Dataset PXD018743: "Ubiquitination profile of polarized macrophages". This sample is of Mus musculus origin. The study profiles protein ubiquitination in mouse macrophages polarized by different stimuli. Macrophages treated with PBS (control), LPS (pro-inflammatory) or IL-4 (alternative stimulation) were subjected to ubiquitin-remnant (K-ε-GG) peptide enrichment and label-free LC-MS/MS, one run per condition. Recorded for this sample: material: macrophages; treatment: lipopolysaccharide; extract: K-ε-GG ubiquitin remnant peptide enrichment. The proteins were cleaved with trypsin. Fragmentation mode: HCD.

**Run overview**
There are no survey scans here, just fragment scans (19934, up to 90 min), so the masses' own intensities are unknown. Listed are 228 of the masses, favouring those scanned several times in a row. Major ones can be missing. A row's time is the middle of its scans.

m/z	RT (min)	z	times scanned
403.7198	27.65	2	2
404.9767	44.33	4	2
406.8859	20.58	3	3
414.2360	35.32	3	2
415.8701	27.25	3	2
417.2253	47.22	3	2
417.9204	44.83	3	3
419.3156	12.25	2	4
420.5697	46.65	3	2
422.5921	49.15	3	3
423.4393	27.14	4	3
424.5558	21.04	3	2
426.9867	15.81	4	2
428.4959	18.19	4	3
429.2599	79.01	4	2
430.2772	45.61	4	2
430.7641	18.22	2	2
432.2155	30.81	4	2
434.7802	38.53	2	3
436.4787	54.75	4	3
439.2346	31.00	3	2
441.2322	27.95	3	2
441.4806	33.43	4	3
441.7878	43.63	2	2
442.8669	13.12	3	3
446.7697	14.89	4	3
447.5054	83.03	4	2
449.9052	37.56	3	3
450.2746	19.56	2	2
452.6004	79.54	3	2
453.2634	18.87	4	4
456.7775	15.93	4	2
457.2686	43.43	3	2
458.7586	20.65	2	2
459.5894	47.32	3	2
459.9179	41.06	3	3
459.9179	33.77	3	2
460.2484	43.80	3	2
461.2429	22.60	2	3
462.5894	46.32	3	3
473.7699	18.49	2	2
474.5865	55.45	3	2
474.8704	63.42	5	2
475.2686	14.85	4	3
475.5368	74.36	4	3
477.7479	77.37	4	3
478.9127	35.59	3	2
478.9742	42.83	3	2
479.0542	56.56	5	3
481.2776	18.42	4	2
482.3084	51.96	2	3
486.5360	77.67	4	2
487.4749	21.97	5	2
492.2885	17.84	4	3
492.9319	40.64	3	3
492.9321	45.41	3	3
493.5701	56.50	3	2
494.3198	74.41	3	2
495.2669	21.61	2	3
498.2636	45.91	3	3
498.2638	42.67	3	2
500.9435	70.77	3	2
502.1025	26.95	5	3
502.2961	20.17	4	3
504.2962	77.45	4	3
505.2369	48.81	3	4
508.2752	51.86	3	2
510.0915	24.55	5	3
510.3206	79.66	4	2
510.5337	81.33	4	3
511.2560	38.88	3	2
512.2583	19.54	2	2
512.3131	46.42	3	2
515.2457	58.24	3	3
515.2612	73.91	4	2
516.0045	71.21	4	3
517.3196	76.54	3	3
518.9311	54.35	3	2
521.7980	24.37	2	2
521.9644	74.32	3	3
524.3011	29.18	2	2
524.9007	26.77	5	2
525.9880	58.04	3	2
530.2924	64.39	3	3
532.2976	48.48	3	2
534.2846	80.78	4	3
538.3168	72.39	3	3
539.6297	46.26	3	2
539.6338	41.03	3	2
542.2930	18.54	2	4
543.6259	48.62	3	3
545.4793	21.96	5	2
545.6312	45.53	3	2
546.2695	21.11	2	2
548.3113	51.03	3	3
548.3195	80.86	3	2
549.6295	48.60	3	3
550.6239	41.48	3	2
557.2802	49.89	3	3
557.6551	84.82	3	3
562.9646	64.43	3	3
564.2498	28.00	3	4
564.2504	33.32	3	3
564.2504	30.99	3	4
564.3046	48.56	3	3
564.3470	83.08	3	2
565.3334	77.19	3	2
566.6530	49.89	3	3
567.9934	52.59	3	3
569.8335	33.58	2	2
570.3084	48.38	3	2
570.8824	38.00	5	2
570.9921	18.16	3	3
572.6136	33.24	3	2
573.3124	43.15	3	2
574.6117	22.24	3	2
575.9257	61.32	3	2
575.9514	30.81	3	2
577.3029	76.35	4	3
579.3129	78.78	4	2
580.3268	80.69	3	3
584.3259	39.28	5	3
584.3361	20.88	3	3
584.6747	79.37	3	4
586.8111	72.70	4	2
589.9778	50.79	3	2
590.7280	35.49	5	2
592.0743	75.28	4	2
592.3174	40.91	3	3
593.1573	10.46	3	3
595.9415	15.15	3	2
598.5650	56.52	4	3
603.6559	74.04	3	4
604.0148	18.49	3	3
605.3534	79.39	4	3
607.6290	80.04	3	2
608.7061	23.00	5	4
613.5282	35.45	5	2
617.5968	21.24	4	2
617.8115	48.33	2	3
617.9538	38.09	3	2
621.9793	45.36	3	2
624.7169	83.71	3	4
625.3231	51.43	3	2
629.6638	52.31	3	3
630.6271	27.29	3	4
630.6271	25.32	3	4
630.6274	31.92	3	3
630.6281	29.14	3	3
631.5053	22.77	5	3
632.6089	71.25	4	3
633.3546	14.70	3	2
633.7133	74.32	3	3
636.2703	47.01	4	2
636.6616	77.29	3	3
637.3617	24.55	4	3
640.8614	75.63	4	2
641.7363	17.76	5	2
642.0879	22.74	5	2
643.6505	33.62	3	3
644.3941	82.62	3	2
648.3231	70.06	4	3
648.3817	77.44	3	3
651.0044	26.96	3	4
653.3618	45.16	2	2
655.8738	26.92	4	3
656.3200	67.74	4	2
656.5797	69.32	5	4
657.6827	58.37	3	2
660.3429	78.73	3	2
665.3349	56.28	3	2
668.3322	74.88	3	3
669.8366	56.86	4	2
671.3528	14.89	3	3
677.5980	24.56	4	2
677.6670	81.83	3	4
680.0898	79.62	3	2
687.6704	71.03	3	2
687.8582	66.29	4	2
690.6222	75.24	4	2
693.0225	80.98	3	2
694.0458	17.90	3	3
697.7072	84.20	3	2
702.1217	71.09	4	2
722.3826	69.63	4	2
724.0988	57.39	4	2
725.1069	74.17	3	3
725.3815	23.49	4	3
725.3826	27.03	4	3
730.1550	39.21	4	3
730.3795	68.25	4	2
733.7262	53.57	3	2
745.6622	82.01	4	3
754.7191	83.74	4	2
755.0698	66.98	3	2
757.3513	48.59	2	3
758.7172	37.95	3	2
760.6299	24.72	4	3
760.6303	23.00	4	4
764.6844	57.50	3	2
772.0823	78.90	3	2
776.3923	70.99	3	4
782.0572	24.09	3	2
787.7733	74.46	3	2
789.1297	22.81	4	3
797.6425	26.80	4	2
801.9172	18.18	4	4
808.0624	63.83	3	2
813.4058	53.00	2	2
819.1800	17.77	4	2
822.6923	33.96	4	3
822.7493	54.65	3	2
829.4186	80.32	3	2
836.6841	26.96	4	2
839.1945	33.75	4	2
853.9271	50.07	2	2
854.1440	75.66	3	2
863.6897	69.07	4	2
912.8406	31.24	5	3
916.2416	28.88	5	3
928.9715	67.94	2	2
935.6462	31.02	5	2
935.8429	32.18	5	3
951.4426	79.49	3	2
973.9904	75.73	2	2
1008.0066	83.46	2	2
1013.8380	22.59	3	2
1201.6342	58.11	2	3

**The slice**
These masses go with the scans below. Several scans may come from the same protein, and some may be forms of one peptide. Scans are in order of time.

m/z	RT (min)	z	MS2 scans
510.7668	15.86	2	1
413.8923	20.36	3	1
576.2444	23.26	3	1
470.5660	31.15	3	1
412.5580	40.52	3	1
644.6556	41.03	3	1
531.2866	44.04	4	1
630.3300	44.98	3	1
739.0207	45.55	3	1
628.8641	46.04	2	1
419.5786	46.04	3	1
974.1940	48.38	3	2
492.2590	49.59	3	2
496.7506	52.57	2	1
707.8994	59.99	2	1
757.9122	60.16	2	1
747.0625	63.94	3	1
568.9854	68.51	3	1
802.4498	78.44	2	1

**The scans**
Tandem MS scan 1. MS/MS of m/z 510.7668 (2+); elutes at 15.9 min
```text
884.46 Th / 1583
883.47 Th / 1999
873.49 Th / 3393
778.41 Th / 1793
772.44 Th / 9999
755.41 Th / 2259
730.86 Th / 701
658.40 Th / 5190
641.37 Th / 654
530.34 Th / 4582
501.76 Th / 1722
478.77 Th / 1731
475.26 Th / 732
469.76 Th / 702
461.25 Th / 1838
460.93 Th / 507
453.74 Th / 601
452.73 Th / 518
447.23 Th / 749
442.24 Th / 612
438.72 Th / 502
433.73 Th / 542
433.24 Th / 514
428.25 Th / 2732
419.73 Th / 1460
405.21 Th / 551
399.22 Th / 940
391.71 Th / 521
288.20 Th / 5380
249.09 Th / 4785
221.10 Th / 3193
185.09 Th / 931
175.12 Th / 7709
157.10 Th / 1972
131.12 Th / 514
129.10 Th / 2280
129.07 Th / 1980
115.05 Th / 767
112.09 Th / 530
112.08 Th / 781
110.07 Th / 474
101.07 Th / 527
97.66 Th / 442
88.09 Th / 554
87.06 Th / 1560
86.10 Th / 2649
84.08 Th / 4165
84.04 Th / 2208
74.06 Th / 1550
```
Top candidate: M[Oxidation]TNQK[GG]IR - 99%
Labelled peaks:
```text
884.46 Th / 1583 unknown
883.47 Th / 1999 unknown
873.49 Th / 3393 y6
778.41 Th / 1793 unknown
772.44 Th / 9999 y5
755.41 Th / 2259 y5-NH3
730.86 Th / 701 unknown
658.40 Th / 5190 y4
641.37 Th / 654 y4-NH3
530.34 Th / 4582 y3
501.76 Th / 1722 precursor-H2O(2+)
478.77 Th / 1731 precursor-CH4SO(2+)
475.26 Th / 732 unknown
469.76 Th / 702 unknown
461.25 Th / 1838 unknown
460.93 Th / 507 unknown
453.74 Th / 601 unknown
452.73 Th / 518 unknown
447.23 Th / 749 unknown
442.24 Th / 612 unknown
438.72 Th / 502 unknown
433.73 Th / 542 unknown
433.24 Th / 514 unknown
428.25 Th / 2732 y6-H2O(2+)
419.73 Th / 1460 unknown
405.21 Th / 551 unknown
399.22 Th / 940 unknown
391.71 Th / 521 unknown
288.20 Th / 5380 y2
249.09 Th / 4785 b2
221.10 Th / 3193 a2
185.09 Th / 931 b2-CH4SO
175.12 Th / 7709 y1
157.10 Th / 1972 unknown
131.12 Th / 514 unknown
129.10 Th / 2280 unknown
129.07 Th / 1980 unknown
115.05 Th / 767 unknown
112.09 Th / 530 imm. R-NH3
112.08 Th / 781 unknown
110.07 Th / 474 unknown
101.07 Th / 527 imm. Q
97.66 Th / 442 unknown
88.09 Th / 554 unknown
87.06 Th / 1560 imm. N
86.10 Th / 2649 imm. L/I
84.08 Th / 4165 unknown
84.04 Th / 2208 imm. Q-NH3
74.06 Th / 1550 imm. T
```

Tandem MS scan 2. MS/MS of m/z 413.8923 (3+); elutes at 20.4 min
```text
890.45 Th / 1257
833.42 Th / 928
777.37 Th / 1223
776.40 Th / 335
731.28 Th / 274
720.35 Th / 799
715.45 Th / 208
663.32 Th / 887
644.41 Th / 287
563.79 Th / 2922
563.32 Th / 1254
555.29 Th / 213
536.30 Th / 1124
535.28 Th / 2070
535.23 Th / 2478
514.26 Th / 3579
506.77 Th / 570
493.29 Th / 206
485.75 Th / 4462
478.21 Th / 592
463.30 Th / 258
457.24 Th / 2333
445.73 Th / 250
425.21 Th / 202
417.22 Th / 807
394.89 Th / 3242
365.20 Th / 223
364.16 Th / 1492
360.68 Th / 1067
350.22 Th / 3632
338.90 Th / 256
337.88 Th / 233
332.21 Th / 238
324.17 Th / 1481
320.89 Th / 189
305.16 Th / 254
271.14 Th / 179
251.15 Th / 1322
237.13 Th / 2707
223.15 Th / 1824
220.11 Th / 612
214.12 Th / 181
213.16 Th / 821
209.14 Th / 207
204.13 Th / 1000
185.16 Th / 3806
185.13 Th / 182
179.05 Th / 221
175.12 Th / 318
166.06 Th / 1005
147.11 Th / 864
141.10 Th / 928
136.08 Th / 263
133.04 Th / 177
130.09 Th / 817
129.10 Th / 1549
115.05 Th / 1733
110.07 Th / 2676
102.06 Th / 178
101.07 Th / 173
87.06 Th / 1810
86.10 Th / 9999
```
Top candidate: LVHIK[GG]GNC[Carbamidomethyl]GK - 99%
Labelled peaks:
```text
890.45 Th / 1257 y7
833.42 Th / 928 unknown
777.37 Th / 1223 y6
776.40 Th / 335 unknown
731.28 Th / 274 unknown
720.35 Th / 799 unknown
715.45 Th / 208 unknown
663.32 Th / 887 unknown
644.41 Th / 287 unknown
563.79 Th / 2922 y9(2+)
563.32 Th / 1254 unknown
555.29 Th / 213 unknown
536.30 Th / 1124 unknown
535.28 Th / 2070 unknown
535.23 Th / 2478 y5
514.26 Th / 3579 y8(2+)
506.77 Th / 570 unknown
493.29 Th / 206 internal HIK[GG]
485.75 Th / 4462 unknown
478.21 Th / 592 y4
463.30 Th / 258 b4
457.24 Th / 2333 unknown
445.73 Th / 250 y7(2+)
425.21 Th / 202 unknown
417.22 Th / 807 unknown
394.89 Th / 3242 unknown
365.20 Th / 223 unknown
364.16 Th / 1492 y3
360.68 Th / 1067 unknown
350.22 Th / 3632 b3
338.90 Th / 256 unknown
337.88 Th / 233 unknown
332.21 Th / 238 b3-H2O
324.17 Th / 1481 unknown
320.89 Th / 189 unknown
305.16 Th / 254 unknown
271.14 Th / 179 unknown
251.15 Th / 1322 internal HI
237.13 Th / 2707 internal VH
223.15 Th / 1824 internal HI-CO
220.11 Th / 612 unknown
214.12 Th / 181 unknown
213.16 Th / 821 b2
209.14 Th / 207 internal VH-CO
204.13 Th / 1000 y2
185.16 Th / 3806 a2
185.13 Th / 182 unknown
179.05 Th / 221 unknown
175.12 Th / 318 unknown
166.06 Th / 1005 unknown
147.11 Th / 864 y1
141.10 Th / 928 unknown
136.08 Th / 263 unknown
133.04 Th / 177 imm. C(cam)
130.09 Th / 817 y1-NH3
129.10 Th / 1549 y1-H2O
115.05 Th / 1733 unknown
110.07 Th / 2676 imm. H
102.06 Th / 178 unknown
101.07 Th / 173 unknown
87.06 Th / 1810 imm. N
86.10 Th / 9999 imm. L/I
```

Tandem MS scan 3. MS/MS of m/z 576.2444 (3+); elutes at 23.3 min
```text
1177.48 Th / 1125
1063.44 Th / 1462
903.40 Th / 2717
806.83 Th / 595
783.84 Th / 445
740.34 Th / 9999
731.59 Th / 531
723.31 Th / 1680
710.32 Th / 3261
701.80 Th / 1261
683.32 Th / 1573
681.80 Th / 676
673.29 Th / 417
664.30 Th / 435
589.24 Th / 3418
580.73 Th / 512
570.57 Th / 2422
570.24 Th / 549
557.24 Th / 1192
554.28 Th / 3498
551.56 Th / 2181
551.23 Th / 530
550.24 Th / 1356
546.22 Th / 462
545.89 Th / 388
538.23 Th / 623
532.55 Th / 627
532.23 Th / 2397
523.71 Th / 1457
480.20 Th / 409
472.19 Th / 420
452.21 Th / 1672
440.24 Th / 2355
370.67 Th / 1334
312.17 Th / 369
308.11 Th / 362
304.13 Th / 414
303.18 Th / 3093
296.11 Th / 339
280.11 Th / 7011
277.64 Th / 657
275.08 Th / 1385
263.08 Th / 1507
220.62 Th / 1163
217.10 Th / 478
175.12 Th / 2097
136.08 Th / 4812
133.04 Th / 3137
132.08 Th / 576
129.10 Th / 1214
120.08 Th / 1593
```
Top candidate: C[Carbamidomethyl]FK[GG]NC[Carbamidomethyl]YGENHQR - 99%
Labelled peaks:
```text
1177.48 Th / 1125 y9
1063.44 Th / 1462 y8
903.40 Th / 2717 y7
806.83 Th / 595 unknown
783.84 Th / 445 y11(2+)
740.34 Th / 9999 y6
731.59 Th / 531 unknown
723.31 Th / 1680 y6-NH3
710.32 Th / 3261 y10(2+)
701.80 Th / 1261 y10-NH3(2+)
683.32 Th / 1573 y5
681.80 Th / 676 unknown
673.29 Th / 417 unknown
664.30 Th / 435 b4
589.24 Th / 3418 y9(2+)
580.73 Th / 512 y9-NH3(2+)
570.57 Th / 2422 precursor-NH3(3+)
570.24 Th / 549 precursor-H2O(3+)
557.24 Th / 1192 unknown
554.28 Th / 3498 y4
551.56 Th / 2181 unknown
551.23 Th / 530 unknown
550.24 Th / 1356 b3
546.22 Th / 462 unknown
545.89 Th / 388 unknown
538.23 Th / 623 unknown
532.55 Th / 627 unknown
532.23 Th / 2397 y8(2+)
523.71 Th / 1457 y8-NH3(2+)
480.20 Th / 409 unknown
472.19 Th / 420 unknown
452.21 Th / 1672 y7(2+)
440.24 Th / 2355 y3
370.67 Th / 1334 y6(2+)
312.17 Th / 369 unknown
308.11 Th / 362 b2
304.13 Th / 414 unknown
303.18 Th / 3093 y2
296.11 Th / 339 unknown
280.11 Th / 7011 a2
277.64 Th / 657 y4(2+)
275.08 Th / 1385 internal NC[Carbamidomethyl]
263.08 Th / 1507 unknown
220.62 Th / 1163 y3(2+)
217.10 Th / 478 unknown
175.12 Th / 2097 y1
136.08 Th / 4812 imm. Y
133.04 Th / 3137 a1
132.08 Th / 576 unknown
129.10 Th / 1214 unknown
120.08 Th / 1593 imm. F
```

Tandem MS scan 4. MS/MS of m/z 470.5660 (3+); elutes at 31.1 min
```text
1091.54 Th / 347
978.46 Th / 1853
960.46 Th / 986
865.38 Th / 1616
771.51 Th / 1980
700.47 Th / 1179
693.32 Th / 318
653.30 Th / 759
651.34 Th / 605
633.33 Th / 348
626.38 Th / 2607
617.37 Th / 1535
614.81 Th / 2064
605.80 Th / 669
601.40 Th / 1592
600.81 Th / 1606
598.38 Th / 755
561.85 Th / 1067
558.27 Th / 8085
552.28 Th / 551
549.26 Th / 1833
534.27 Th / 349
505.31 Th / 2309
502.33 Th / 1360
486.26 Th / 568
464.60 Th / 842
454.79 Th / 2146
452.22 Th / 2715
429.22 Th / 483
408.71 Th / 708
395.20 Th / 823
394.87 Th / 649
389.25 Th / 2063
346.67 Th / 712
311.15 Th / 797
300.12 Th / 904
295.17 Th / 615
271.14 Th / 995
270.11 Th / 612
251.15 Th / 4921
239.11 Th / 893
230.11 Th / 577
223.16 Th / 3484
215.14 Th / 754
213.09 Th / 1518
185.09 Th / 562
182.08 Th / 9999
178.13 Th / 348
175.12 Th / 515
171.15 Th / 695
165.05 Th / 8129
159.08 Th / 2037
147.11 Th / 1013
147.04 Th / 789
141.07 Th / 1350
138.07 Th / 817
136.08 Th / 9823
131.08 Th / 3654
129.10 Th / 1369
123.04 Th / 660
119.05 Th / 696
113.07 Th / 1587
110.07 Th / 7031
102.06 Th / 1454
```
Top candidate: HLAK[GG]DHSPDLY - 98%
Labelled peaks:
```text
1091.54 Th / 347 unknown
978.46 Th / 1853 unknown
960.46 Th / 986 unknown
865.38 Th / 1616 unknown
771.51 Th / 1980 unknown
700.47 Th / 1179 unknown
693.32 Th / 318 unknown
653.30 Th / 759 unknown
651.34 Th / 605 unknown
633.33 Th / 348 unknown
626.38 Th / 2607 unknown
617.37 Th / 1535 unknown
614.81 Th / 2064 b10(2+)
605.80 Th / 669 b10-H2O(2+)
601.40 Th / 1592 unknown
600.81 Th / 1606 unknown
598.38 Th / 755 unknown
561.85 Th / 1067 unknown
558.27 Th / 8085 b9(2+)
552.28 Th / 551 unknown
549.26 Th / 1833 b9-H2O(2+)
534.27 Th / 349 unknown
505.31 Th / 2309 unknown
502.33 Th / 1360 unknown
486.26 Th / 568 unknown
464.60 Th / 842 unknown
454.79 Th / 2146 unknown
452.22 Th / 2715 b7(2+)
429.22 Th / 483 unknown
408.71 Th / 708 b6(2+)
395.20 Th / 823 unknown
394.87 Th / 649 unknown
389.25 Th / 2063 unknown
346.67 Th / 712 unknown
311.15 Th / 797 unknown
300.12 Th / 904 internal SPD
295.17 Th / 615 y2
271.14 Th / 995 unknown
270.11 Th / 612 unknown
251.15 Th / 4921 b2
239.11 Th / 893 unknown
230.11 Th / 577 unknown
223.16 Th / 3484 a2
215.14 Th / 754 unknown
213.09 Th / 1518 internal PD
185.09 Th / 562 internal SP
182.08 Th / 9999 y1
178.13 Th / 348 unknown
175.12 Th / 515 unknown
171.15 Th / 695 unknown
165.05 Th / 8129 unknown
159.08 Th / 2037 unknown
147.11 Th / 1013 unknown
147.04 Th / 789 unknown
141.07 Th / 1350 unknown
138.07 Th / 817 unknown
136.08 Th / 9823 imm. Y
131.08 Th / 3654 unknown
129.10 Th / 1369 unknown
123.04 Th / 660 unknown
119.05 Th / 696 unknown
113.07 Th / 1587 unknown
110.07 Th / 7031 imm. H
102.06 Th / 1454 unknown
```

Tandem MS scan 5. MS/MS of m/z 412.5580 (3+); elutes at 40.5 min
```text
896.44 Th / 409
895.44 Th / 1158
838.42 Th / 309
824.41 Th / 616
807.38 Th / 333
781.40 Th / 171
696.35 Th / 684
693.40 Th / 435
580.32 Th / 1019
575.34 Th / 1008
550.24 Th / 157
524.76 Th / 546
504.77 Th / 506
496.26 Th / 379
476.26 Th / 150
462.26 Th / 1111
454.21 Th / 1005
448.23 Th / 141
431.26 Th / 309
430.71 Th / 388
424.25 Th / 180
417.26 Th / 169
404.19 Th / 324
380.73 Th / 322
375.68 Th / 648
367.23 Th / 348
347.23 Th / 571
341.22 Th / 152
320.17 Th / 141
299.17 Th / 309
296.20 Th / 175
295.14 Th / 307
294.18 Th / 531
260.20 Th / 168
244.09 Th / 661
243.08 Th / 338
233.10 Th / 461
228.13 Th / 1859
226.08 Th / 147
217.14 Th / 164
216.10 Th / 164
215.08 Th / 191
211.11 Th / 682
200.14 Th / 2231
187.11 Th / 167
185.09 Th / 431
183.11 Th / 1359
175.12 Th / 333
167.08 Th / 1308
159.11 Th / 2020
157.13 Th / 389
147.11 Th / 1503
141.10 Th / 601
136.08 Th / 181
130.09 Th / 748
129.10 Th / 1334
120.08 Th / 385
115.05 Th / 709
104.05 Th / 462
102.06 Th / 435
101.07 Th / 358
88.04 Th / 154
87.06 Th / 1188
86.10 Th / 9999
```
Top candidate: LNLAQK[GG]C[Carbamidomethyl]FK - 99%
Labelled peaks:
```text
896.44 Th / 409 unknown
895.44 Th / 1158 y6
838.42 Th / 309 unknown
824.41 Th / 616 y5
807.38 Th / 333 y5-NH3
781.40 Th / 171 unknown
696.35 Th / 684 y4
693.40 Th / 435 unknown
580.32 Th / 1019 unknown
575.34 Th / 1008 unknown
550.24 Th / 157 internal K[GG]C[Carbamidomethyl]F
524.76 Th / 546 unknown
504.77 Th / 506 y7(2+)
496.26 Th / 379 y7-NH3(2+)
476.26 Th / 150 unknown
462.26 Th / 1111 unknown
454.21 Th / 1005 y3
448.23 Th / 141 y6(2+)
431.26 Th / 309 unknown
430.71 Th / 388 unknown
424.25 Th / 180 unknown
417.26 Th / 169 unknown
404.19 Th / 324 y5-NH3(2+)
380.73 Th / 322 unknown
375.68 Th / 648 unknown
367.23 Th / 348 unknown
347.23 Th / 571 unknown
341.22 Th / 152 b3
320.17 Th / 141 unknown
299.17 Th / 309 internal NLA
296.20 Th / 175 unknown
295.14 Th / 307 unknown
294.18 Th / 531 y2
260.20 Th / 168 unknown
244.09 Th / 661 unknown
243.08 Th / 338 unknown
233.10 Th / 461 unknown
228.13 Th / 1859 b2
226.08 Th / 147 unknown
217.14 Th / 164 unknown
216.10 Th / 164 unknown
215.08 Th / 191 unknown
211.11 Th / 682 b2-NH3
200.14 Th / 2231 a2
187.11 Th / 167 unknown
185.09 Th / 431 unknown
183.11 Th / 1359 unknown
175.12 Th / 333 unknown
167.08 Th / 1308 unknown
159.11 Th / 2020 unknown
157.13 Th / 389 unknown
147.11 Th / 1503 y1
141.10 Th / 601 unknown
136.08 Th / 181 unknown
130.09 Th / 748 y1-NH3
129.10 Th / 1334 y1-H2O
120.08 Th / 385 imm. F
115.05 Th / 709 unknown
104.05 Th / 462 unknown
102.06 Th / 435 unknown
101.07 Th / 358 imm. Q
88.04 Th / 154 unknown
87.06 Th / 1188 imm. N
86.10 Th / 9999 imm. L/I
```

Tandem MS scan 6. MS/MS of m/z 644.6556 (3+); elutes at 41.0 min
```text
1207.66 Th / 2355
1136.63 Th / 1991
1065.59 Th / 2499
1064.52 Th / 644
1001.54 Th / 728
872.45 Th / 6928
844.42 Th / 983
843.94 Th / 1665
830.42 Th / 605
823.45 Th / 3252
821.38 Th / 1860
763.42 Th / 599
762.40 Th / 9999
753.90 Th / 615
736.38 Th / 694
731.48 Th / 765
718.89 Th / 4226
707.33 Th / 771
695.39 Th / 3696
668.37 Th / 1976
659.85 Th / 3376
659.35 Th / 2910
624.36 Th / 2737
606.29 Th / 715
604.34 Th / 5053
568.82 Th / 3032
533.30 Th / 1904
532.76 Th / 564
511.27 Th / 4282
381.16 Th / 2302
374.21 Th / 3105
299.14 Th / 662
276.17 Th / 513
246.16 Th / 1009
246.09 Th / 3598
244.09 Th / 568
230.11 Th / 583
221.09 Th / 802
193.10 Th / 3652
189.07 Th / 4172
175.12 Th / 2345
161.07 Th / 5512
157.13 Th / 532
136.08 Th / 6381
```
Top candidate: GMGYSTQAAK[GG]QALHQAR - 99%
Labelled peaks:
```text
1207.66 Th / 2355 y10
1136.63 Th / 1991 y9
1065.59 Th / 2499 y8
1064.52 Th / 644 unknown
1001.54 Th / 728 unknown
872.45 Th / 6928 y15(2+)
844.42 Th / 983 unknown
843.94 Th / 1665 y14(2+)
830.42 Th / 605 unknown
823.45 Th / 3252 y7
821.38 Th / 1860 unknown
763.42 Th / 599 unknown
762.40 Th / 9999 y13(2+)
753.90 Th / 615 unknown
736.38 Th / 694 unknown
731.48 Th / 765 unknown
718.89 Th / 4226 y12(2+)
707.33 Th / 771 unknown
695.39 Th / 3696 y6
668.37 Th / 1976 y11(2+)
659.85 Th / 3376 y11-NH3(2+)
659.35 Th / 2910 unknown
624.36 Th / 2737 y5
606.29 Th / 715 unknown
604.34 Th / 5053 y10(2+)
568.82 Th / 3032 y9(2+)
533.30 Th / 1904 y8(2+)
532.76 Th / 564 unknown
511.27 Th / 4282 y4
381.16 Th / 2302 unknown
374.21 Th / 3105 y3
299.14 Th / 662 unknown
276.17 Th / 513 unknown
246.16 Th / 1009 y2
246.09 Th / 3598 b3
244.09 Th / 568 unknown
230.11 Th / 583 internal TQ
221.09 Th / 802 internal GY
193.10 Th / 3652 internal GY-CO
189.07 Th / 4172 b2
175.12 Th / 2345 y1
161.07 Th / 5512 a2
157.13 Th / 532 unknown
136.08 Th / 6381 imm. Y
```

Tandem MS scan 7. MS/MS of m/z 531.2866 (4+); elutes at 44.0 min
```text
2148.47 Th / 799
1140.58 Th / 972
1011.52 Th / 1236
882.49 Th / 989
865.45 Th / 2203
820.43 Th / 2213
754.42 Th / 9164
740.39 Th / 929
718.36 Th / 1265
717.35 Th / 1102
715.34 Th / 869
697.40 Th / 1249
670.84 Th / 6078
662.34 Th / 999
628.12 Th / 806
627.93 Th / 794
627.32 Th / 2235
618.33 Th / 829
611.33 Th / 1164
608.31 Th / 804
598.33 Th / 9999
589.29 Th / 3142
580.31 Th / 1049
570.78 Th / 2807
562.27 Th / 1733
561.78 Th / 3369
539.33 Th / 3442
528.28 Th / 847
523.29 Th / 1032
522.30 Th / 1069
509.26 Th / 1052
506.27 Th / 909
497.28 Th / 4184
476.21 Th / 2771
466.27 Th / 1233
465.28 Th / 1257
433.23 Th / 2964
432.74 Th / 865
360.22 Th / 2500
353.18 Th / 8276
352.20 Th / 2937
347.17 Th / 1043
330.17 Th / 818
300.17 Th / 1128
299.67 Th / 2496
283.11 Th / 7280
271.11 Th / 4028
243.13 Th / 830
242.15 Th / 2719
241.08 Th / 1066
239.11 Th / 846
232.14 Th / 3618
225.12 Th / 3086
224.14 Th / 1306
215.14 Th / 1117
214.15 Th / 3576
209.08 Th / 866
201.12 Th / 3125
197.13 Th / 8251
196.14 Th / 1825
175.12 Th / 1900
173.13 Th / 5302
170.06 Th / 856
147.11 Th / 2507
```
Top candidate: QLQLGK[GG]SLEEQGVTHNVK - 99%
Labelled peaks:
```text
2148.47 Th / 799 unknown
1140.58 Th / 972 y10
1011.52 Th / 1236 y9
882.49 Th / 989 y8
865.45 Th / 2203 y8-NH3
820.43 Th / 2213 y14(2+)
754.42 Th / 9164 y7
740.39 Th / 929 unknown
718.36 Th / 1265 unknown
717.35 Th / 1102 unknown
715.34 Th / 869 unknown
697.40 Th / 1249 y6
670.84 Th / 6078 y12(2+)
662.34 Th / 999 y12-NH3(2+)
628.12 Th / 806 unknown
627.93 Th / 794 unknown
627.32 Th / 2235 y11(2+)
618.33 Th / 829 y11-H2O(2+)
611.33 Th / 1164 unknown
608.31 Th / 804 unknown
598.33 Th / 9999 y5
589.29 Th / 3142 unknown
580.31 Th / 1049 y5-H2O
570.78 Th / 2807 y10(2+)
562.27 Th / 1733 y10-NH3(2+)
561.78 Th / 3369 y10-H2O(2+)
539.33 Th / 3442 unknown
528.28 Th / 847 y13(3+)
523.29 Th / 1032 b5-NH3
522.30 Th / 1069 b5-H2O
509.26 Th / 1052 unknown
506.27 Th / 909 y9(2+)
497.28 Th / 4184 y4
476.21 Th / 2771 unknown
466.27 Th / 1233 b4-NH3
465.28 Th / 1257 b4-H2O
433.23 Th / 2964 y8-NH3(2+)
432.74 Th / 865 y8-H2O(2+)
360.22 Th / 2500 y3
353.18 Th / 8276 b3-NH3
352.20 Th / 2937 b3-H2O
347.17 Th / 1043 unknown
330.17 Th / 818 unknown
300.17 Th / 1128 internal GK[GG]
299.67 Th / 2496 y5(2+)
283.11 Th / 7280 unknown
271.11 Th / 4028 unknown
243.13 Th / 830 internal LE
242.15 Th / 2719 b2
241.08 Th / 1066 unknown
239.11 Th / 846 internal TH
232.14 Th / 3618 unknown
225.12 Th / 3086 b2-NH3
224.14 Th / 1306 b2-H2O
215.14 Th / 1117 internal LE-CO
214.15 Th / 3576 a2
209.08 Th / 866 unknown
201.12 Th / 3125 internal SL
197.13 Th / 8251 unknown
196.14 Th / 1825 unknown
175.12 Th / 1900 unknown
173.13 Th / 5302 internal SL-CO
170.06 Th / 856 unknown
147.11 Th / 2507 y1
```

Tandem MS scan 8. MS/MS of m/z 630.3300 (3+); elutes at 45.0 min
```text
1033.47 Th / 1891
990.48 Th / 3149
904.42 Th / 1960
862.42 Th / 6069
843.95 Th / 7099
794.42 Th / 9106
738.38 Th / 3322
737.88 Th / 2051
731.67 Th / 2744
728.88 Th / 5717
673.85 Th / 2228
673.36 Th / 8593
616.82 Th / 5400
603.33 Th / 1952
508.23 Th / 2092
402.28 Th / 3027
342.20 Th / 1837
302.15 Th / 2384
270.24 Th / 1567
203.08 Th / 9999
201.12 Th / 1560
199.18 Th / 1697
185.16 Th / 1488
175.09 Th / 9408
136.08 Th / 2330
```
Top candidate: AMVLELK[GG]QSEEDVRK - 99%
Labelled peaks:
```text
1033.47 Th / 1891 unknown
990.48 Th / 3149 y8
904.42 Th / 1960 unknown
862.42 Th / 6069 y7
843.95 Th / 7099 y13(2+)
794.42 Th / 9106 y12(2+)
738.38 Th / 3322 y11(2+)+i
737.88 Th / 2051 y11(2+)
731.67 Th / 2744 unknown
728.88 Th / 5717 y11-H2O(2+)
673.85 Th / 2228 unknown
673.36 Th / 8593 y10(2+)
616.82 Th / 5400 y9(2+)
603.33 Th / 1952 unknown
508.23 Th / 2092 unknown
402.28 Th / 3027 y3
342.20 Th / 1837 internal VLE
302.15 Th / 2384 b3
270.24 Th / 1567 unknown
203.08 Th / 9999 b2
201.12 Th / 1560 unknown
199.18 Th / 1697 unknown
185.16 Th / 1488 unknown
175.09 Th / 9408 a2
136.08 Th / 2330 unknown
```

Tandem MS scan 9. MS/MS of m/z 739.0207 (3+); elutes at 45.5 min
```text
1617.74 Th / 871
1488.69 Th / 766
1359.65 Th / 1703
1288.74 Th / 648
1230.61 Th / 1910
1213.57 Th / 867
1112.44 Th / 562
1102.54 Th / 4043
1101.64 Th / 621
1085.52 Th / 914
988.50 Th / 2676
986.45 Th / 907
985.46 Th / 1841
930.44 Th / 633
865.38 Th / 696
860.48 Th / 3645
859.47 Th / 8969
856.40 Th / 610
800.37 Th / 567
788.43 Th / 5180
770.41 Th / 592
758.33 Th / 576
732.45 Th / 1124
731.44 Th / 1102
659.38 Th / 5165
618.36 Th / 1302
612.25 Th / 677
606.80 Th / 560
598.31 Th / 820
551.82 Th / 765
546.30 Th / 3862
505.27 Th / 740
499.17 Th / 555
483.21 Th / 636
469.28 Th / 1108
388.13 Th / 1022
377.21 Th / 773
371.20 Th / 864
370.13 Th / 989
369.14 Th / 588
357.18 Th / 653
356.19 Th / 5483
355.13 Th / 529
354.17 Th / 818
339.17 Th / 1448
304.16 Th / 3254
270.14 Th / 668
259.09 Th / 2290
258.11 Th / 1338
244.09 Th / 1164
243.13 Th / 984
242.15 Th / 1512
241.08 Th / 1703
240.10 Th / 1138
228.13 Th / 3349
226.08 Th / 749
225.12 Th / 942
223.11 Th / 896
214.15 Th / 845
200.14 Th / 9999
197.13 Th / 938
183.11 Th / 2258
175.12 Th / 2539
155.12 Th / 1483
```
Top candidate: NLQLEEEEQNEAELK[GG]ER - 99%
Labelled peaks:
```text
1617.74 Th / 871 y12
1488.69 Th / 766 y11
1359.65 Th / 1703 y10
1288.74 Th / 648 unknown
1230.61 Th / 1910 y9
1213.57 Th / 867 y9-NH3
1112.44 Th / 562 unknown
1102.54 Th / 4043 y8
1101.64 Th / 621 unknown
1085.52 Th / 914 y8-NH3
988.50 Th / 2676 y7
986.45 Th / 907 unknown
985.46 Th / 1841 unknown
930.44 Th / 633 y14(2+)
865.38 Th / 696 y13-NH3(2+)
860.48 Th / 3645 unknown
859.47 Th / 8969 y6
856.40 Th / 610 b7
800.37 Th / 567 y12-H2O(2+)
788.43 Th / 5180 y5
770.41 Th / 592 y5-H2O
758.33 Th / 576 unknown
732.45 Th / 1124 unknown
731.44 Th / 1102 unknown
659.38 Th / 5165 y4
618.36 Th / 1302 unknown
612.25 Th / 677 unknown
606.80 Th / 560 y9-H2O(2+)
598.31 Th / 820 b5
551.82 Th / 765 unknown
546.30 Th / 3862 y3
505.27 Th / 740 unknown
499.17 Th / 555 unknown
483.21 Th / 636 unknown
469.28 Th / 1108 b4
388.13 Th / 1022 internal EEE
377.21 Th / 773 unknown
371.20 Th / 864 unknown
370.13 Th / 989 internal EEE-H2O
369.14 Th / 588 unknown
357.18 Th / 653 unknown
356.19 Th / 5483 b3
355.13 Th / 529 unknown
354.17 Th / 818 unknown
339.17 Th / 1448 b3-NH3
304.16 Th / 3254 y2
270.14 Th / 668 unknown
259.09 Th / 2290 internal EE
258.11 Th / 1338 internal EQ
244.09 Th / 1164 internal NE
243.13 Th / 984 internal LE
242.15 Th / 1512 internal LQ
241.08 Th / 1703 internal EE-H2O
240.10 Th / 1138 internal EQ-H2O
228.13 Th / 3349 b2
226.08 Th / 749 internal NE-H2O
225.12 Th / 942 internal LE-H2O
223.11 Th / 896 unknown
214.15 Th / 845 internal LQ-CO
200.14 Th / 9999 a2
197.13 Th / 938 unknown
183.11 Th / 2258 unknown
175.12 Th / 2539 y1
155.12 Th / 1483 unknown
```

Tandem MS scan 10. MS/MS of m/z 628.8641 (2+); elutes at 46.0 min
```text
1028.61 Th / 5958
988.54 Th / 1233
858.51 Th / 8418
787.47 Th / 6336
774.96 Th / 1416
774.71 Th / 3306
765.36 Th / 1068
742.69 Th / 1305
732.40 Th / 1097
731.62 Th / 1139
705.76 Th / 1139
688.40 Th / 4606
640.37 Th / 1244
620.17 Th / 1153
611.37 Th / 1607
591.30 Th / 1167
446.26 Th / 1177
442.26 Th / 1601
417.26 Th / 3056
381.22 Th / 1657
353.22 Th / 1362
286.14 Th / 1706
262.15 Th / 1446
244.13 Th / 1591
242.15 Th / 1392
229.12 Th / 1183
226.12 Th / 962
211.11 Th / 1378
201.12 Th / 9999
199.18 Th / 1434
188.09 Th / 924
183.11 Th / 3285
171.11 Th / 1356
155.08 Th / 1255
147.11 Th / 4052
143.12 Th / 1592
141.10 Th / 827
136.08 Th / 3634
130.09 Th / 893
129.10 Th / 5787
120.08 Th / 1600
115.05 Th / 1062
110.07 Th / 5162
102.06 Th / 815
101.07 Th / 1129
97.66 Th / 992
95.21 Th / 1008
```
Top candidate: EVGLAVK[GG]DLAK - 99%
Labelled peaks:
```text
1028.61 Th / 5958 y9
988.54 Th / 1233 unknown
858.51 Th / 8418 y7
787.47 Th / 6336 y6
774.96 Th / 1416 unknown
774.71 Th / 3306 unknown
765.36 Th / 1068 unknown
742.69 Th / 1305 unknown
732.40 Th / 1097 unknown
731.62 Th / 1139 unknown
705.76 Th / 1139 unknown
688.40 Th / 4606 y5
640.37 Th / 1244 unknown
620.17 Th / 1153 unknown
611.37 Th / 1607 unknown
591.30 Th / 1167 unknown
446.26 Th / 1177 y4
442.26 Th / 1601 unknown
417.26 Th / 3056 unknown
381.22 Th / 1657 b4-H2O
353.22 Th / 1362 unknown
286.14 Th / 1706 b3
262.15 Th / 1446 unknown
244.13 Th / 1591 unknown
242.15 Th / 1392 internal GLA
229.12 Th / 1183 b2
226.12 Th / 962 unknown
211.11 Th / 1378 b2-H2O
201.12 Th / 9999 a2
199.18 Th / 1434 unknown
188.09 Th / 924 unknown
183.11 Th / 3285 unknown
171.11 Th / 1356 internal GL
155.08 Th / 1255 unknown
147.11 Th / 4052 y1
143.12 Th / 1592 internal GL-CO
141.10 Th / 827 unknown
136.08 Th / 3634 unknown
130.09 Th / 893 y1-NH3
129.10 Th / 5787 y1-H2O
120.08 Th / 1600 unknown
115.05 Th / 1062 unknown
110.07 Th / 5162 unknown
102.06 Th / 815 a1
101.07 Th / 1129 unknown
97.66 Th / 992 unknown
95.21 Th / 1008 unknown
```

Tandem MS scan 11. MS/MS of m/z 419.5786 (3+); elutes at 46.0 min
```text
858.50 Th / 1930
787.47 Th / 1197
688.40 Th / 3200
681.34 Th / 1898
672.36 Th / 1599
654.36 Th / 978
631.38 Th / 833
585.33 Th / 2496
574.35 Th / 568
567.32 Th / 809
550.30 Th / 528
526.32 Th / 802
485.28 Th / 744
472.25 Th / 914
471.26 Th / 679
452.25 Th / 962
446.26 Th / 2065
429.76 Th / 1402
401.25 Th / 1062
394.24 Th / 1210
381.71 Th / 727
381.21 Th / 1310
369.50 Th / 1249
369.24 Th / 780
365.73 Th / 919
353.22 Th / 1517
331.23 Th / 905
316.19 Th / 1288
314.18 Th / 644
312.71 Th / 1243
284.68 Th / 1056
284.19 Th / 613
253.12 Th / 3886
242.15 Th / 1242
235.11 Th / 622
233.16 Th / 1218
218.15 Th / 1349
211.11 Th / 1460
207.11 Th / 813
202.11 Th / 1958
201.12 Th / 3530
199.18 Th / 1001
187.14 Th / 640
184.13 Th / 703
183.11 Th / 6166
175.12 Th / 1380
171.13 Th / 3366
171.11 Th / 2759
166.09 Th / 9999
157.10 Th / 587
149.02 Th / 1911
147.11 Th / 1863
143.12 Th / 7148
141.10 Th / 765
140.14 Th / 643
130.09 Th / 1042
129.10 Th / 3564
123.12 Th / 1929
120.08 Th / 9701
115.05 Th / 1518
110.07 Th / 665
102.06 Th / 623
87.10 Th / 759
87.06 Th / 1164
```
Same neutral mass as scan 10, at another charge and at about the same time. The peaks in common include that scan's y1, y4, y5, y6 and y7.
Top candidate: EVGLAVK[GG]DLAK - 99%
Labelled peaks:
```text
858.50 Th / 1930 y7
787.47 Th / 1197 y6
688.40 Th / 3200 y5
681.34 Th / 1898 unknown
672.36 Th / 1599 unknown
654.36 Th / 978 unknown
631.38 Th / 833 unknown
585.33 Th / 2496 unknown
574.35 Th / 568 unknown
567.32 Th / 809 unknown
550.30 Th / 528 unknown
526.32 Th / 802 unknown
485.28 Th / 744 unknown
472.25 Th / 914 unknown
471.26 Th / 679 internal K[GG]DL
452.25 Th / 962 b5-H2O
446.26 Th / 2065 y4
429.76 Th / 1402 y7(2+)
401.25 Th / 1062 unknown
394.24 Th / 1210 y6(2+)
381.71 Th / 727 unknown
381.21 Th / 1310 b4-H2O
369.50 Th / 1249 unknown
369.24 Th / 780 unknown
365.73 Th / 919 unknown
353.22 Th / 1517 unknown
331.23 Th / 905 y3
316.19 Th / 1288 unknown
314.18 Th / 644 unknown
312.71 Th / 1243 unknown
284.68 Th / 1056 unknown
284.19 Th / 613 unknown
253.12 Th / 3886 unknown
242.15 Th / 1242 internal GLA
235.11 Th / 622 unknown
233.16 Th / 1218 unknown
218.15 Th / 1349 y2
211.11 Th / 1460 b2-H2O
207.11 Th / 813 unknown
202.11 Th / 1958 unknown
201.12 Th / 3530 a2
199.18 Th / 1001 unknown
187.14 Th / 640 unknown
184.13 Th / 703 unknown
183.11 Th / 6166 unknown
175.12 Th / 1380 unknown
171.13 Th / 3366 unknown
171.11 Th / 2759 unknown
166.09 Th / 9999 unknown
157.10 Th / 587 unknown
149.02 Th / 1911 unknown
147.11 Th / 1863 y1
143.12 Th / 7148 unknown
141.10 Th / 765 unknown
140.14 Th / 643 unknown
130.09 Th / 1042 y1-NH3
129.10 Th / 3564 y1-H2O
123.12 Th / 1929 unknown
120.08 Th / 9701 unknown
115.05 Th / 1518 unknown
110.07 Th / 665 unknown
102.06 Th / 623 a1
87.10 Th / 759 unknown
87.06 Th / 1164 unknown
```

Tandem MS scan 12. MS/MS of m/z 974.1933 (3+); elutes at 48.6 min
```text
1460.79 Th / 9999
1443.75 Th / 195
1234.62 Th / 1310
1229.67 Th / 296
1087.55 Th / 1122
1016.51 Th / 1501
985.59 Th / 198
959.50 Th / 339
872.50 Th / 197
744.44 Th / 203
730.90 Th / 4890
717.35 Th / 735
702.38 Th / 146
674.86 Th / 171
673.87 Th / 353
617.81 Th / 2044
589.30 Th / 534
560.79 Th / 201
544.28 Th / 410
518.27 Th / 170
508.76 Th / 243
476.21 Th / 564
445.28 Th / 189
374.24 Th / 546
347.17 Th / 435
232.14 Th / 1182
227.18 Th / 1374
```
Top candidate: not identified

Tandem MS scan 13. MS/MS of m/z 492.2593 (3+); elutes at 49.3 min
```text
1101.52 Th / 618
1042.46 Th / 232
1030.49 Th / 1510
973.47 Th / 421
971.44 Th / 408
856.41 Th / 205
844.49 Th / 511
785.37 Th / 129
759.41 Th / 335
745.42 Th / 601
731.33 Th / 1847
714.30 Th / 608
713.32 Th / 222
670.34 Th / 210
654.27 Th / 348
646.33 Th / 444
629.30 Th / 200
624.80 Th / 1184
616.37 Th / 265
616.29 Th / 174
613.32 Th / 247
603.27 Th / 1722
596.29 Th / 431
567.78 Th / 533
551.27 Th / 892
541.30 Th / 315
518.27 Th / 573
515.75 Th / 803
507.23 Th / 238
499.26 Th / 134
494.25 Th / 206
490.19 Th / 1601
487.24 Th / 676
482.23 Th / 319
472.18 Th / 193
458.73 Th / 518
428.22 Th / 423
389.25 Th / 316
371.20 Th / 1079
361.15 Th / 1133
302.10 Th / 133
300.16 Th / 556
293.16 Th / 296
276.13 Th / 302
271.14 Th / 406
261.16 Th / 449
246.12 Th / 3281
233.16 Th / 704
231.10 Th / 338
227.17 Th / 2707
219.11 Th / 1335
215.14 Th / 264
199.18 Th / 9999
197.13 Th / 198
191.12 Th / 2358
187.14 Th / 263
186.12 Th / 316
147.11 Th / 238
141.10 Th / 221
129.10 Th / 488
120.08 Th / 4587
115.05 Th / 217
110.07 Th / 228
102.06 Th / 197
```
Top candidate: no reliable match

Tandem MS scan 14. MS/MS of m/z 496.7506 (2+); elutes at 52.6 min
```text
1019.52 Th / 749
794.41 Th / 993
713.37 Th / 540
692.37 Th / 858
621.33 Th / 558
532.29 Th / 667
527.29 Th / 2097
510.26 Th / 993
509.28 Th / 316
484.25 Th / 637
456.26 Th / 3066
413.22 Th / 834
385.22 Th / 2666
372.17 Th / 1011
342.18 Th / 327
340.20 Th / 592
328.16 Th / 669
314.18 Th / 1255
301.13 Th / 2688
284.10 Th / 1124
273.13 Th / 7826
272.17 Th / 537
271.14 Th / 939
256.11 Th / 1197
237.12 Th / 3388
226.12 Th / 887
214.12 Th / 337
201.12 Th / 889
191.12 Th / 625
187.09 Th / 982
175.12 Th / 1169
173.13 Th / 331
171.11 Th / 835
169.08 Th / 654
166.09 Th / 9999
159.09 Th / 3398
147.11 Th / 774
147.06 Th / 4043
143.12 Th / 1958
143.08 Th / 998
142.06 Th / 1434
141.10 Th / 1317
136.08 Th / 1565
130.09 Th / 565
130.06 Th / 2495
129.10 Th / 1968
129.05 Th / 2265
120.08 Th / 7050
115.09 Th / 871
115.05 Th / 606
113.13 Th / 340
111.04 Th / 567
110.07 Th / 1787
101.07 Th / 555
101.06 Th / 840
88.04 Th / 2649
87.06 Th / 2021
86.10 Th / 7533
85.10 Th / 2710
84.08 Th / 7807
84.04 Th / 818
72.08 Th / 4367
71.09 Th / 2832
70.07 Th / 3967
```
Top candidate: unknown

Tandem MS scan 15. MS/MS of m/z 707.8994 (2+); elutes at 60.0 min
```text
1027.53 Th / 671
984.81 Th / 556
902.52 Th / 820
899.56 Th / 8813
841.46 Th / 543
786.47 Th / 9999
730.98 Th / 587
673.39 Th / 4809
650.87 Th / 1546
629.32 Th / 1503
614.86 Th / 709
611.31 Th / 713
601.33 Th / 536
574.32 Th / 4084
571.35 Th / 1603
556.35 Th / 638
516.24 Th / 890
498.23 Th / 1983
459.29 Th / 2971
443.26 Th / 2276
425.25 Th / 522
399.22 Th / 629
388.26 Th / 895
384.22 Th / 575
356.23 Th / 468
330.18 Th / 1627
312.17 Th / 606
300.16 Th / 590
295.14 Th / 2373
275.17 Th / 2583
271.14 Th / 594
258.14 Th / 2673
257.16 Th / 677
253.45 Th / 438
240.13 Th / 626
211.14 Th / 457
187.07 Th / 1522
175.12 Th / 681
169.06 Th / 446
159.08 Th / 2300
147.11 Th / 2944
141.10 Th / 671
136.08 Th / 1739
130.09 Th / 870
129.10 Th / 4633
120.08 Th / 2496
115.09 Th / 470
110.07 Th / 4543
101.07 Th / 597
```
Top candidate: DASK[GG]ILVDALQK - 99%
Labelled peaks:
```text
1027.53 Th / 671 unknown
984.81 Th / 556 unknown
902.52 Th / 820 unknown
899.56 Th / 8813 y8
841.46 Th / 543 unknown
786.47 Th / 9999 y7
730.98 Th / 587 unknown
673.39 Th / 4809 y6
650.87 Th / 1546 unknown
629.32 Th / 1503 b5
614.86 Th / 709 unknown
611.31 Th / 713 b5-H2O
601.33 Th / 536 a5
574.32 Th / 4084 y5
571.35 Th / 1603 y9(2+)
556.35 Th / 638 internal SK[GG]IL
516.24 Th / 890 b4
498.23 Th / 1983 b4-H2O
459.29 Th / 2971 y4
443.26 Th / 2276 internal SK[GG]I
425.25 Th / 522 internal SK[GG]I-H2O
399.22 Th / 629 internal LVDA
388.26 Th / 895 y3
384.22 Th / 575 unknown
356.23 Th / 468 internal K[GG]I
330.18 Th / 1627 internal SK[GG]
312.17 Th / 606 internal SK[GG]-H2O
300.16 Th / 590 internal DAL
295.14 Th / 2373 unknown
275.17 Th / 2583 y2
271.14 Th / 594 unknown
258.14 Th / 2673 y2-NH3
257.16 Th / 677 y2-H2O
253.45 Th / 438 unknown
240.13 Th / 626 unknown
211.14 Th / 457 unknown
187.07 Th / 1522 b2
175.12 Th / 681 unknown
169.06 Th / 446 b2-H2O
159.08 Th / 2300 a2
147.11 Th / 2944 y1
141.10 Th / 671 unknown
136.08 Th / 1739 unknown
130.09 Th / 870 y1-NH3
129.10 Th / 4633 y1-H2O
120.08 Th / 2496 unknown
115.09 Th / 470 unknown
110.07 Th / 4543 unknown
101.07 Th / 597 imm. Q
```

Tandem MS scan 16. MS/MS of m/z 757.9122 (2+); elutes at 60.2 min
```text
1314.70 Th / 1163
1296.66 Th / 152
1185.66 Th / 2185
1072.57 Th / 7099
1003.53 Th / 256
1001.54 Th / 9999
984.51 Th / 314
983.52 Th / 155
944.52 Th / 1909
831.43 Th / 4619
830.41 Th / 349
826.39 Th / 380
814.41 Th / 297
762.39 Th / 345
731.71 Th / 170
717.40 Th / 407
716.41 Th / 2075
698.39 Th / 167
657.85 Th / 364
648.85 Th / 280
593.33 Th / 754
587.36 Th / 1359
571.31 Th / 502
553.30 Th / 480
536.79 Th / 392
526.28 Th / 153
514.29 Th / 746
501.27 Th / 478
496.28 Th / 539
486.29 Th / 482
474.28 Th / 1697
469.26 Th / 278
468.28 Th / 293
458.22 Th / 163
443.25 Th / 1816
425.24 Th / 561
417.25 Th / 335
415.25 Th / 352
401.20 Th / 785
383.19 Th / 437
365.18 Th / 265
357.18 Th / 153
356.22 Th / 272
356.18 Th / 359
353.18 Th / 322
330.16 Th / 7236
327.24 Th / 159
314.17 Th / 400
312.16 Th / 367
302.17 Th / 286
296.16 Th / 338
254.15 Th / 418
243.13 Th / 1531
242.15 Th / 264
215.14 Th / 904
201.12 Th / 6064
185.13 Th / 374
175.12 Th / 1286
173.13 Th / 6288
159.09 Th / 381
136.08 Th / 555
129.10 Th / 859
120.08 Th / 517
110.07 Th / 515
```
Top candidate: SLELAGLDELGK[GG]R - 99%
Labelled peaks:
```text
1314.70 Th / 1163 y11
1296.66 Th / 152 unknown
1185.66 Th / 2185 y10
1072.57 Th / 7099 y9
1003.53 Th / 256 unknown
1001.54 Th / 9999 y8
984.51 Th / 314 y8-NH3
983.52 Th / 155 y8-H2O
944.52 Th / 1909 y7
831.43 Th / 4619 y6
830.41 Th / 349 unknown
826.39 Th / 380 unknown
814.41 Th / 297 y6-NH3
762.39 Th / 345 unknown
731.71 Th / 170 unknown
717.40 Th / 407 unknown
716.41 Th / 2075 y5
698.39 Th / 167 y5-H2O
657.85 Th / 364 y11(2+)
648.85 Th / 280 y11-H2O(2+)
593.33 Th / 754 y10(2+)
587.36 Th / 1359 y4
571.31 Th / 502 b6
553.30 Th / 480 b6-H2O
536.79 Th / 392 y9(2+)
526.28 Th / 153 unknown
514.29 Th / 746 b5
501.27 Th / 478 y8(2+)
496.28 Th / 539 b5-H2O
486.29 Th / 482 a5
474.28 Th / 1697 y3
469.26 Th / 278 unknown
468.28 Th / 293 unknown
458.22 Th / 163 unknown
443.25 Th / 1816 b4
425.24 Th / 561 b4-H2O
417.25 Th / 335 y2
415.25 Th / 352 a4
401.20 Th / 785 unknown
383.19 Th / 437 unknown
365.18 Th / 265 unknown
357.18 Th / 153 internal AGLD
356.22 Th / 272 internal LEL
356.18 Th / 359 unknown
353.18 Th / 322 unknown
330.16 Th / 7236 b3
327.24 Th / 159 unknown
314.17 Th / 400 internal ELA
312.16 Th / 367 b3-H2O
302.17 Th / 286 a3
296.16 Th / 338 internal ELA-H2O
254.15 Th / 418 unknown
243.13 Th / 1531 internal LE
242.15 Th / 264 internal LAG
215.14 Th / 904 internal LE-CO
201.12 Th / 6064 b2
185.13 Th / 374 internal LA
175.12 Th / 1286 y1
173.13 Th / 6288 a2
159.09 Th / 381 unknown
136.08 Th / 555 unknown
129.10 Th / 859 unknown
120.08 Th / 517 unknown
110.07 Th / 515 unknown
```

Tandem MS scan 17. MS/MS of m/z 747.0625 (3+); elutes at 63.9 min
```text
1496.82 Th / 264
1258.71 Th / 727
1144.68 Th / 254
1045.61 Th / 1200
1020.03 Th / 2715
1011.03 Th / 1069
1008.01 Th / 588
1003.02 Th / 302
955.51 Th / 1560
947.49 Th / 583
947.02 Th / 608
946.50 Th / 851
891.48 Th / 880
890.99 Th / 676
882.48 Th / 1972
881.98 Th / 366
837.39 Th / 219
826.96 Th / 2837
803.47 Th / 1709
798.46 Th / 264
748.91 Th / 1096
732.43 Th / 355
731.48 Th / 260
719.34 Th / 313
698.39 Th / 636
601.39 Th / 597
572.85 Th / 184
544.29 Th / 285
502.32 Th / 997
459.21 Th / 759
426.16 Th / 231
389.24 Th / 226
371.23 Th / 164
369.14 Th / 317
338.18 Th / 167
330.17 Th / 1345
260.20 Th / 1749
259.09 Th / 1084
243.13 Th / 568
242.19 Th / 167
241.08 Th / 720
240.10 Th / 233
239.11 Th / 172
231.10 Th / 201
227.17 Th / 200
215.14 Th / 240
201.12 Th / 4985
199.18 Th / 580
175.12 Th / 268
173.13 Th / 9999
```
Top candidate: SLEEQGVTHNVK[GG]AMVLELK - 99%
Labelled peaks:
```text
1496.82 Th / 264 y12
1258.71 Th / 727 y10
1144.68 Th / 254 y9
1045.61 Th / 1200 y8
1020.03 Th / 2715 y17(2+)
1011.03 Th / 1069 y17-H2O(2+)
1008.01 Th / 588 unknown
1003.02 Th / 302 unknown
955.51 Th / 1560 y16(2+)
947.49 Th / 583 unknown
947.02 Th / 608 y16-NH3(2+)
946.50 Th / 851 y16-H2O(2+)
891.48 Th / 880 y15(2+)+i
890.99 Th / 676 y15(2+)
882.48 Th / 1972 y15-NH3(2+)
881.98 Th / 366 y15-H2O(2+)
837.39 Th / 219 unknown
826.96 Th / 2837 y14(2+)
803.47 Th / 1709 y7
798.46 Th / 264 y13(2+)
748.91 Th / 1096 y12(2+)
732.43 Th / 355 y6
731.48 Th / 260 unknown
719.34 Th / 313 unknown
698.39 Th / 636 y11(2+)
601.39 Th / 597 y5
572.85 Th / 184 y9(2+)
544.29 Th / 285 internal VK[GG]AM
502.32 Th / 997 y4
459.21 Th / 759 b4
426.16 Th / 231 unknown
389.24 Th / 226 y3
371.23 Th / 164 y3-H2O
369.14 Th / 317 unknown
338.18 Th / 167 internal VTH
330.17 Th / 1345 b3
260.20 Th / 1749 y2
259.09 Th / 1084 internal EE
243.13 Th / 568 internal LE
242.19 Th / 167 y2-H2O
241.08 Th / 720 internal EE-H2O
240.10 Th / 233 unknown
239.11 Th / 172 internal TH
231.10 Th / 201 internal EE-CO
227.17 Th / 200 unknown
215.14 Th / 240 internal LE-CO
201.12 Th / 4985 b2
199.18 Th / 580 unknown
175.12 Th / 268 unknown
173.13 Th / 9999 a2
```

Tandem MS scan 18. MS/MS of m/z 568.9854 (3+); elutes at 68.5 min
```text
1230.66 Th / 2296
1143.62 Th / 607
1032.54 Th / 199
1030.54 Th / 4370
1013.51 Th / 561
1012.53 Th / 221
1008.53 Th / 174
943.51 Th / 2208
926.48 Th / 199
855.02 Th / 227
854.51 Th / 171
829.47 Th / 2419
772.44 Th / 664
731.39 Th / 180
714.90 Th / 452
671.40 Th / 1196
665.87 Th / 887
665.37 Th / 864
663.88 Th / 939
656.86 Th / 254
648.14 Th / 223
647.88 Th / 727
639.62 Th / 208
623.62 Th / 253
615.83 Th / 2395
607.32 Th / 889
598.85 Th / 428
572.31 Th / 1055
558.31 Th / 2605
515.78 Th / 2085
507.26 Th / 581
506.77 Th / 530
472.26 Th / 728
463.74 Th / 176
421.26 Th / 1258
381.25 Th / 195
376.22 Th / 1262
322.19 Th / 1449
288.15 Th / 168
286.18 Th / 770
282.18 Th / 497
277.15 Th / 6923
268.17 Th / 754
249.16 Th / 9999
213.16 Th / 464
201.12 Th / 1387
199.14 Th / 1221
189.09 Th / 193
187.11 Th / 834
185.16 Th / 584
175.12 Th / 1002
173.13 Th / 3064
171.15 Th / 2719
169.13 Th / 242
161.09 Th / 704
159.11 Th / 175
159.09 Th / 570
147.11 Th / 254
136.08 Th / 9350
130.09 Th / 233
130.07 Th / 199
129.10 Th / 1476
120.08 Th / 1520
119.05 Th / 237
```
Top candidate: YLVVSLSNGTIHVFR - 99%
Labelled peaks:
```text
1230.66 Th / 2296 y11
1143.62 Th / 607 y10
1032.54 Th / 199 unknown
1030.54 Th / 4370 y9
1013.51 Th / 561 y9-NH3
1012.53 Th / 221 y9-H2O
1008.53 Th / 174 unknown
943.51 Th / 2208 y8
926.48 Th / 199 y8-NH3
855.02 Th / 227 unknown
854.51 Th / 171 unknown
829.47 Th / 2419 y7
772.44 Th / 664 y6
731.39 Th / 180 unknown
714.90 Th / 452 y13(2+)
671.40 Th / 1196 y5
665.87 Th / 887 y12(2+)+i
665.37 Th / 864 y12(2+)
663.88 Th / 939 unknown
656.86 Th / 254 y12-NH3(2+)
648.14 Th / 223 unknown
647.88 Th / 727 unknown
639.62 Th / 208 unknown
623.62 Th / 253 unknown
615.83 Th / 2395 y11(2+)
607.32 Th / 889 y11-NH3(2+)
598.85 Th / 428 unknown
572.31 Th / 1055 y10(2+)
558.31 Th / 2605 y4
515.78 Th / 2085 y9(2+)
507.26 Th / 581 y9-NH3(2+)
506.77 Th / 530 y9-H2O(2+)
472.26 Th / 728 y8(2+)
463.74 Th / 176 y8-NH3(2+)
421.26 Th / 1258 y3
381.25 Th / 195 unknown
376.22 Th / 1262 b3
322.19 Th / 1449 y2
288.15 Th / 168 internal SLS
286.18 Th / 770 internal VVS
282.18 Th / 497 unknown
277.15 Th / 6923 b2
268.17 Th / 754 internal VVS-H2O
249.16 Th / 9999 a2
213.16 Th / 464 internal LV
201.12 Th / 1387 internal SL
199.14 Th / 1221 internal VV
189.09 Th / 193 unknown
187.11 Th / 834 internal VS
185.16 Th / 584 internal LV-CO
175.12 Th / 1002 y1
173.13 Th / 3064 internal SL-CO
171.15 Th / 2719 internal VV-CO
169.13 Th / 242 unknown
161.09 Th / 704 unknown
159.11 Th / 175 internal VS-CO
159.09 Th / 570 unknown
147.11 Th / 254 unknown
136.08 Th / 9350 imm. Y
130.09 Th / 233 unknown
130.07 Th / 199 unknown
129.10 Th / 1476 unknown
120.08 Th / 1520 imm. F
119.05 Th / 237 unknown
```

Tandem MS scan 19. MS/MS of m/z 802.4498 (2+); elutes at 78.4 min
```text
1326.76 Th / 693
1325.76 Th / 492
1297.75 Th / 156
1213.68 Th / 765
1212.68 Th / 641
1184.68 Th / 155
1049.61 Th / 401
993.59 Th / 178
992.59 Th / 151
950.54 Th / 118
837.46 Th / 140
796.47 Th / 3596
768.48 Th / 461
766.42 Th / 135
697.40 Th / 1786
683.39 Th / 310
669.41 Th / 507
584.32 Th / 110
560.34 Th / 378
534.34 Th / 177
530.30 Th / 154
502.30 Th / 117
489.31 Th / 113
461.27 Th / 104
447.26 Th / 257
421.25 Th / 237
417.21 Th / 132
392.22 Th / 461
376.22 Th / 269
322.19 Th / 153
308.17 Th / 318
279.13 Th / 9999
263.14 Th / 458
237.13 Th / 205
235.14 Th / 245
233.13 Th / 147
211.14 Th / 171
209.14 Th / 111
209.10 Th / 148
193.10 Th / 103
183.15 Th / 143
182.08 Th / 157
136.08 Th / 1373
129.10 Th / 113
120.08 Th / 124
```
Top candidate: VYIIAHVPVGYLPY - 99%
Labelled peaks:
```text
1326.76 Th / 693 b12+i
1325.76 Th / 492 b12
1297.75 Th / 156 unknown
1213.68 Th / 765 b11+i
1212.68 Th / 641 b11
1184.68 Th / 155 a11
1049.61 Th / 401 b10
993.59 Th / 178 b9+i
992.59 Th / 151 b9
950.54 Th / 118 unknown
837.46 Th / 140 unknown
796.47 Th / 3596 b7
768.48 Th / 461 a7
766.42 Th / 135 unknown
697.40 Th / 1786 b6
683.39 Th / 310 unknown
669.41 Th / 507 a6
584.32 Th / 110 unknown
560.34 Th / 378 b5
534.34 Th / 177 unknown
530.30 Th / 154 internal PVGYL
502.30 Th / 117 unknown
489.31 Th / 113 b4
461.27 Th / 104 internal YIIA
447.26 Th / 257 b8(2+)
421.25 Th / 237 internal IAHV
417.21 Th / 132 internal PVGY
392.22 Th / 461 y3
376.22 Th / 269 b3
322.19 Th / 153 internal IAH
308.17 Th / 318 internal AHV
279.13 Th / 9999 y2
263.14 Th / 458 b2
237.13 Th / 205 internal HV
235.14 Th / 245 a2
233.13 Th / 147 unknown
211.14 Th / 171 internal LP
209.14 Th / 111 internal HV-CO
209.10 Th / 148 internal AH
193.10 Th / 103 unknown
183.15 Th / 143 internal LP-CO
182.08 Th / 157 y1
136.08 Th / 1373 imm. Y
129.10 Th / 113 unknown
120.08 Th / 124 unknown
```

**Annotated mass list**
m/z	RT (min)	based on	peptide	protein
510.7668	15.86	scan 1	M[Oxidation]TNQK[GG]IR	Atp6ap2
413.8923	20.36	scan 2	LVHIK[GG]GNC[Carbamidomethyl]GK	Nub1
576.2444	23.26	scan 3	C[Carbamidomethyl]FK[GG]NC[Carbamidomethyl]YGENHQR	Nub1
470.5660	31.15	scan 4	HLAK[GG]DHSPDLY	Atp6ap2
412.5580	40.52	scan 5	LNLAQK[GG]C[Carbamidomethyl]FK	Nub1
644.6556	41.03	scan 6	GMGYSTQAAK[GG]QALHQAR	Nub1
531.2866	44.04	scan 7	QLQLGK[GG]SLEEQGVTHNVK	Nub1
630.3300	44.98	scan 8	AMVLELK[GG]QSEEDVRK	Nub1
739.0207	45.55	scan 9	NLQLEEEEQNEAELK[GG]ER	Nub1
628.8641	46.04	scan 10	EVGLAVK[GG]DLAK	Nub1
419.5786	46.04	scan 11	EVGLAVK[GG]DLAK	Nub1
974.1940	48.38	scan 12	no label	-
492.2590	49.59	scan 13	no label	-
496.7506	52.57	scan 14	no label	-
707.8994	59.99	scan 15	DASK[GG]ILVDALQK	Atp6ap2
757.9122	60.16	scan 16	SLELAGLDELGK[GG]R	Atp6ap2
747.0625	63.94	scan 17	SLEEQGVTHNVK[GG]AMVLELK	Nub1
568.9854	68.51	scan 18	YLVVSLSNGTIHVFR	Trim56
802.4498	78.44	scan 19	VYIIAHVPVGYLPY	Smpdl3a

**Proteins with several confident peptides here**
- Scans 1, 4, 15 and 16: 4 peptides of Renin receptor (Atp6ap2, Q9CYN9). These scans cover residues 203-226, 236-247 and 342-348 of its 350 residues.
- Scans 2, 3, 5, 6, 7, 8, 9, 10, 11 and 17: 9 peptides of NEDD8 ultimate buster 1 (Nub1, P54729). These scans cover residues 33-43, 136-185, 306-333 and 440-456 of its 614 residues.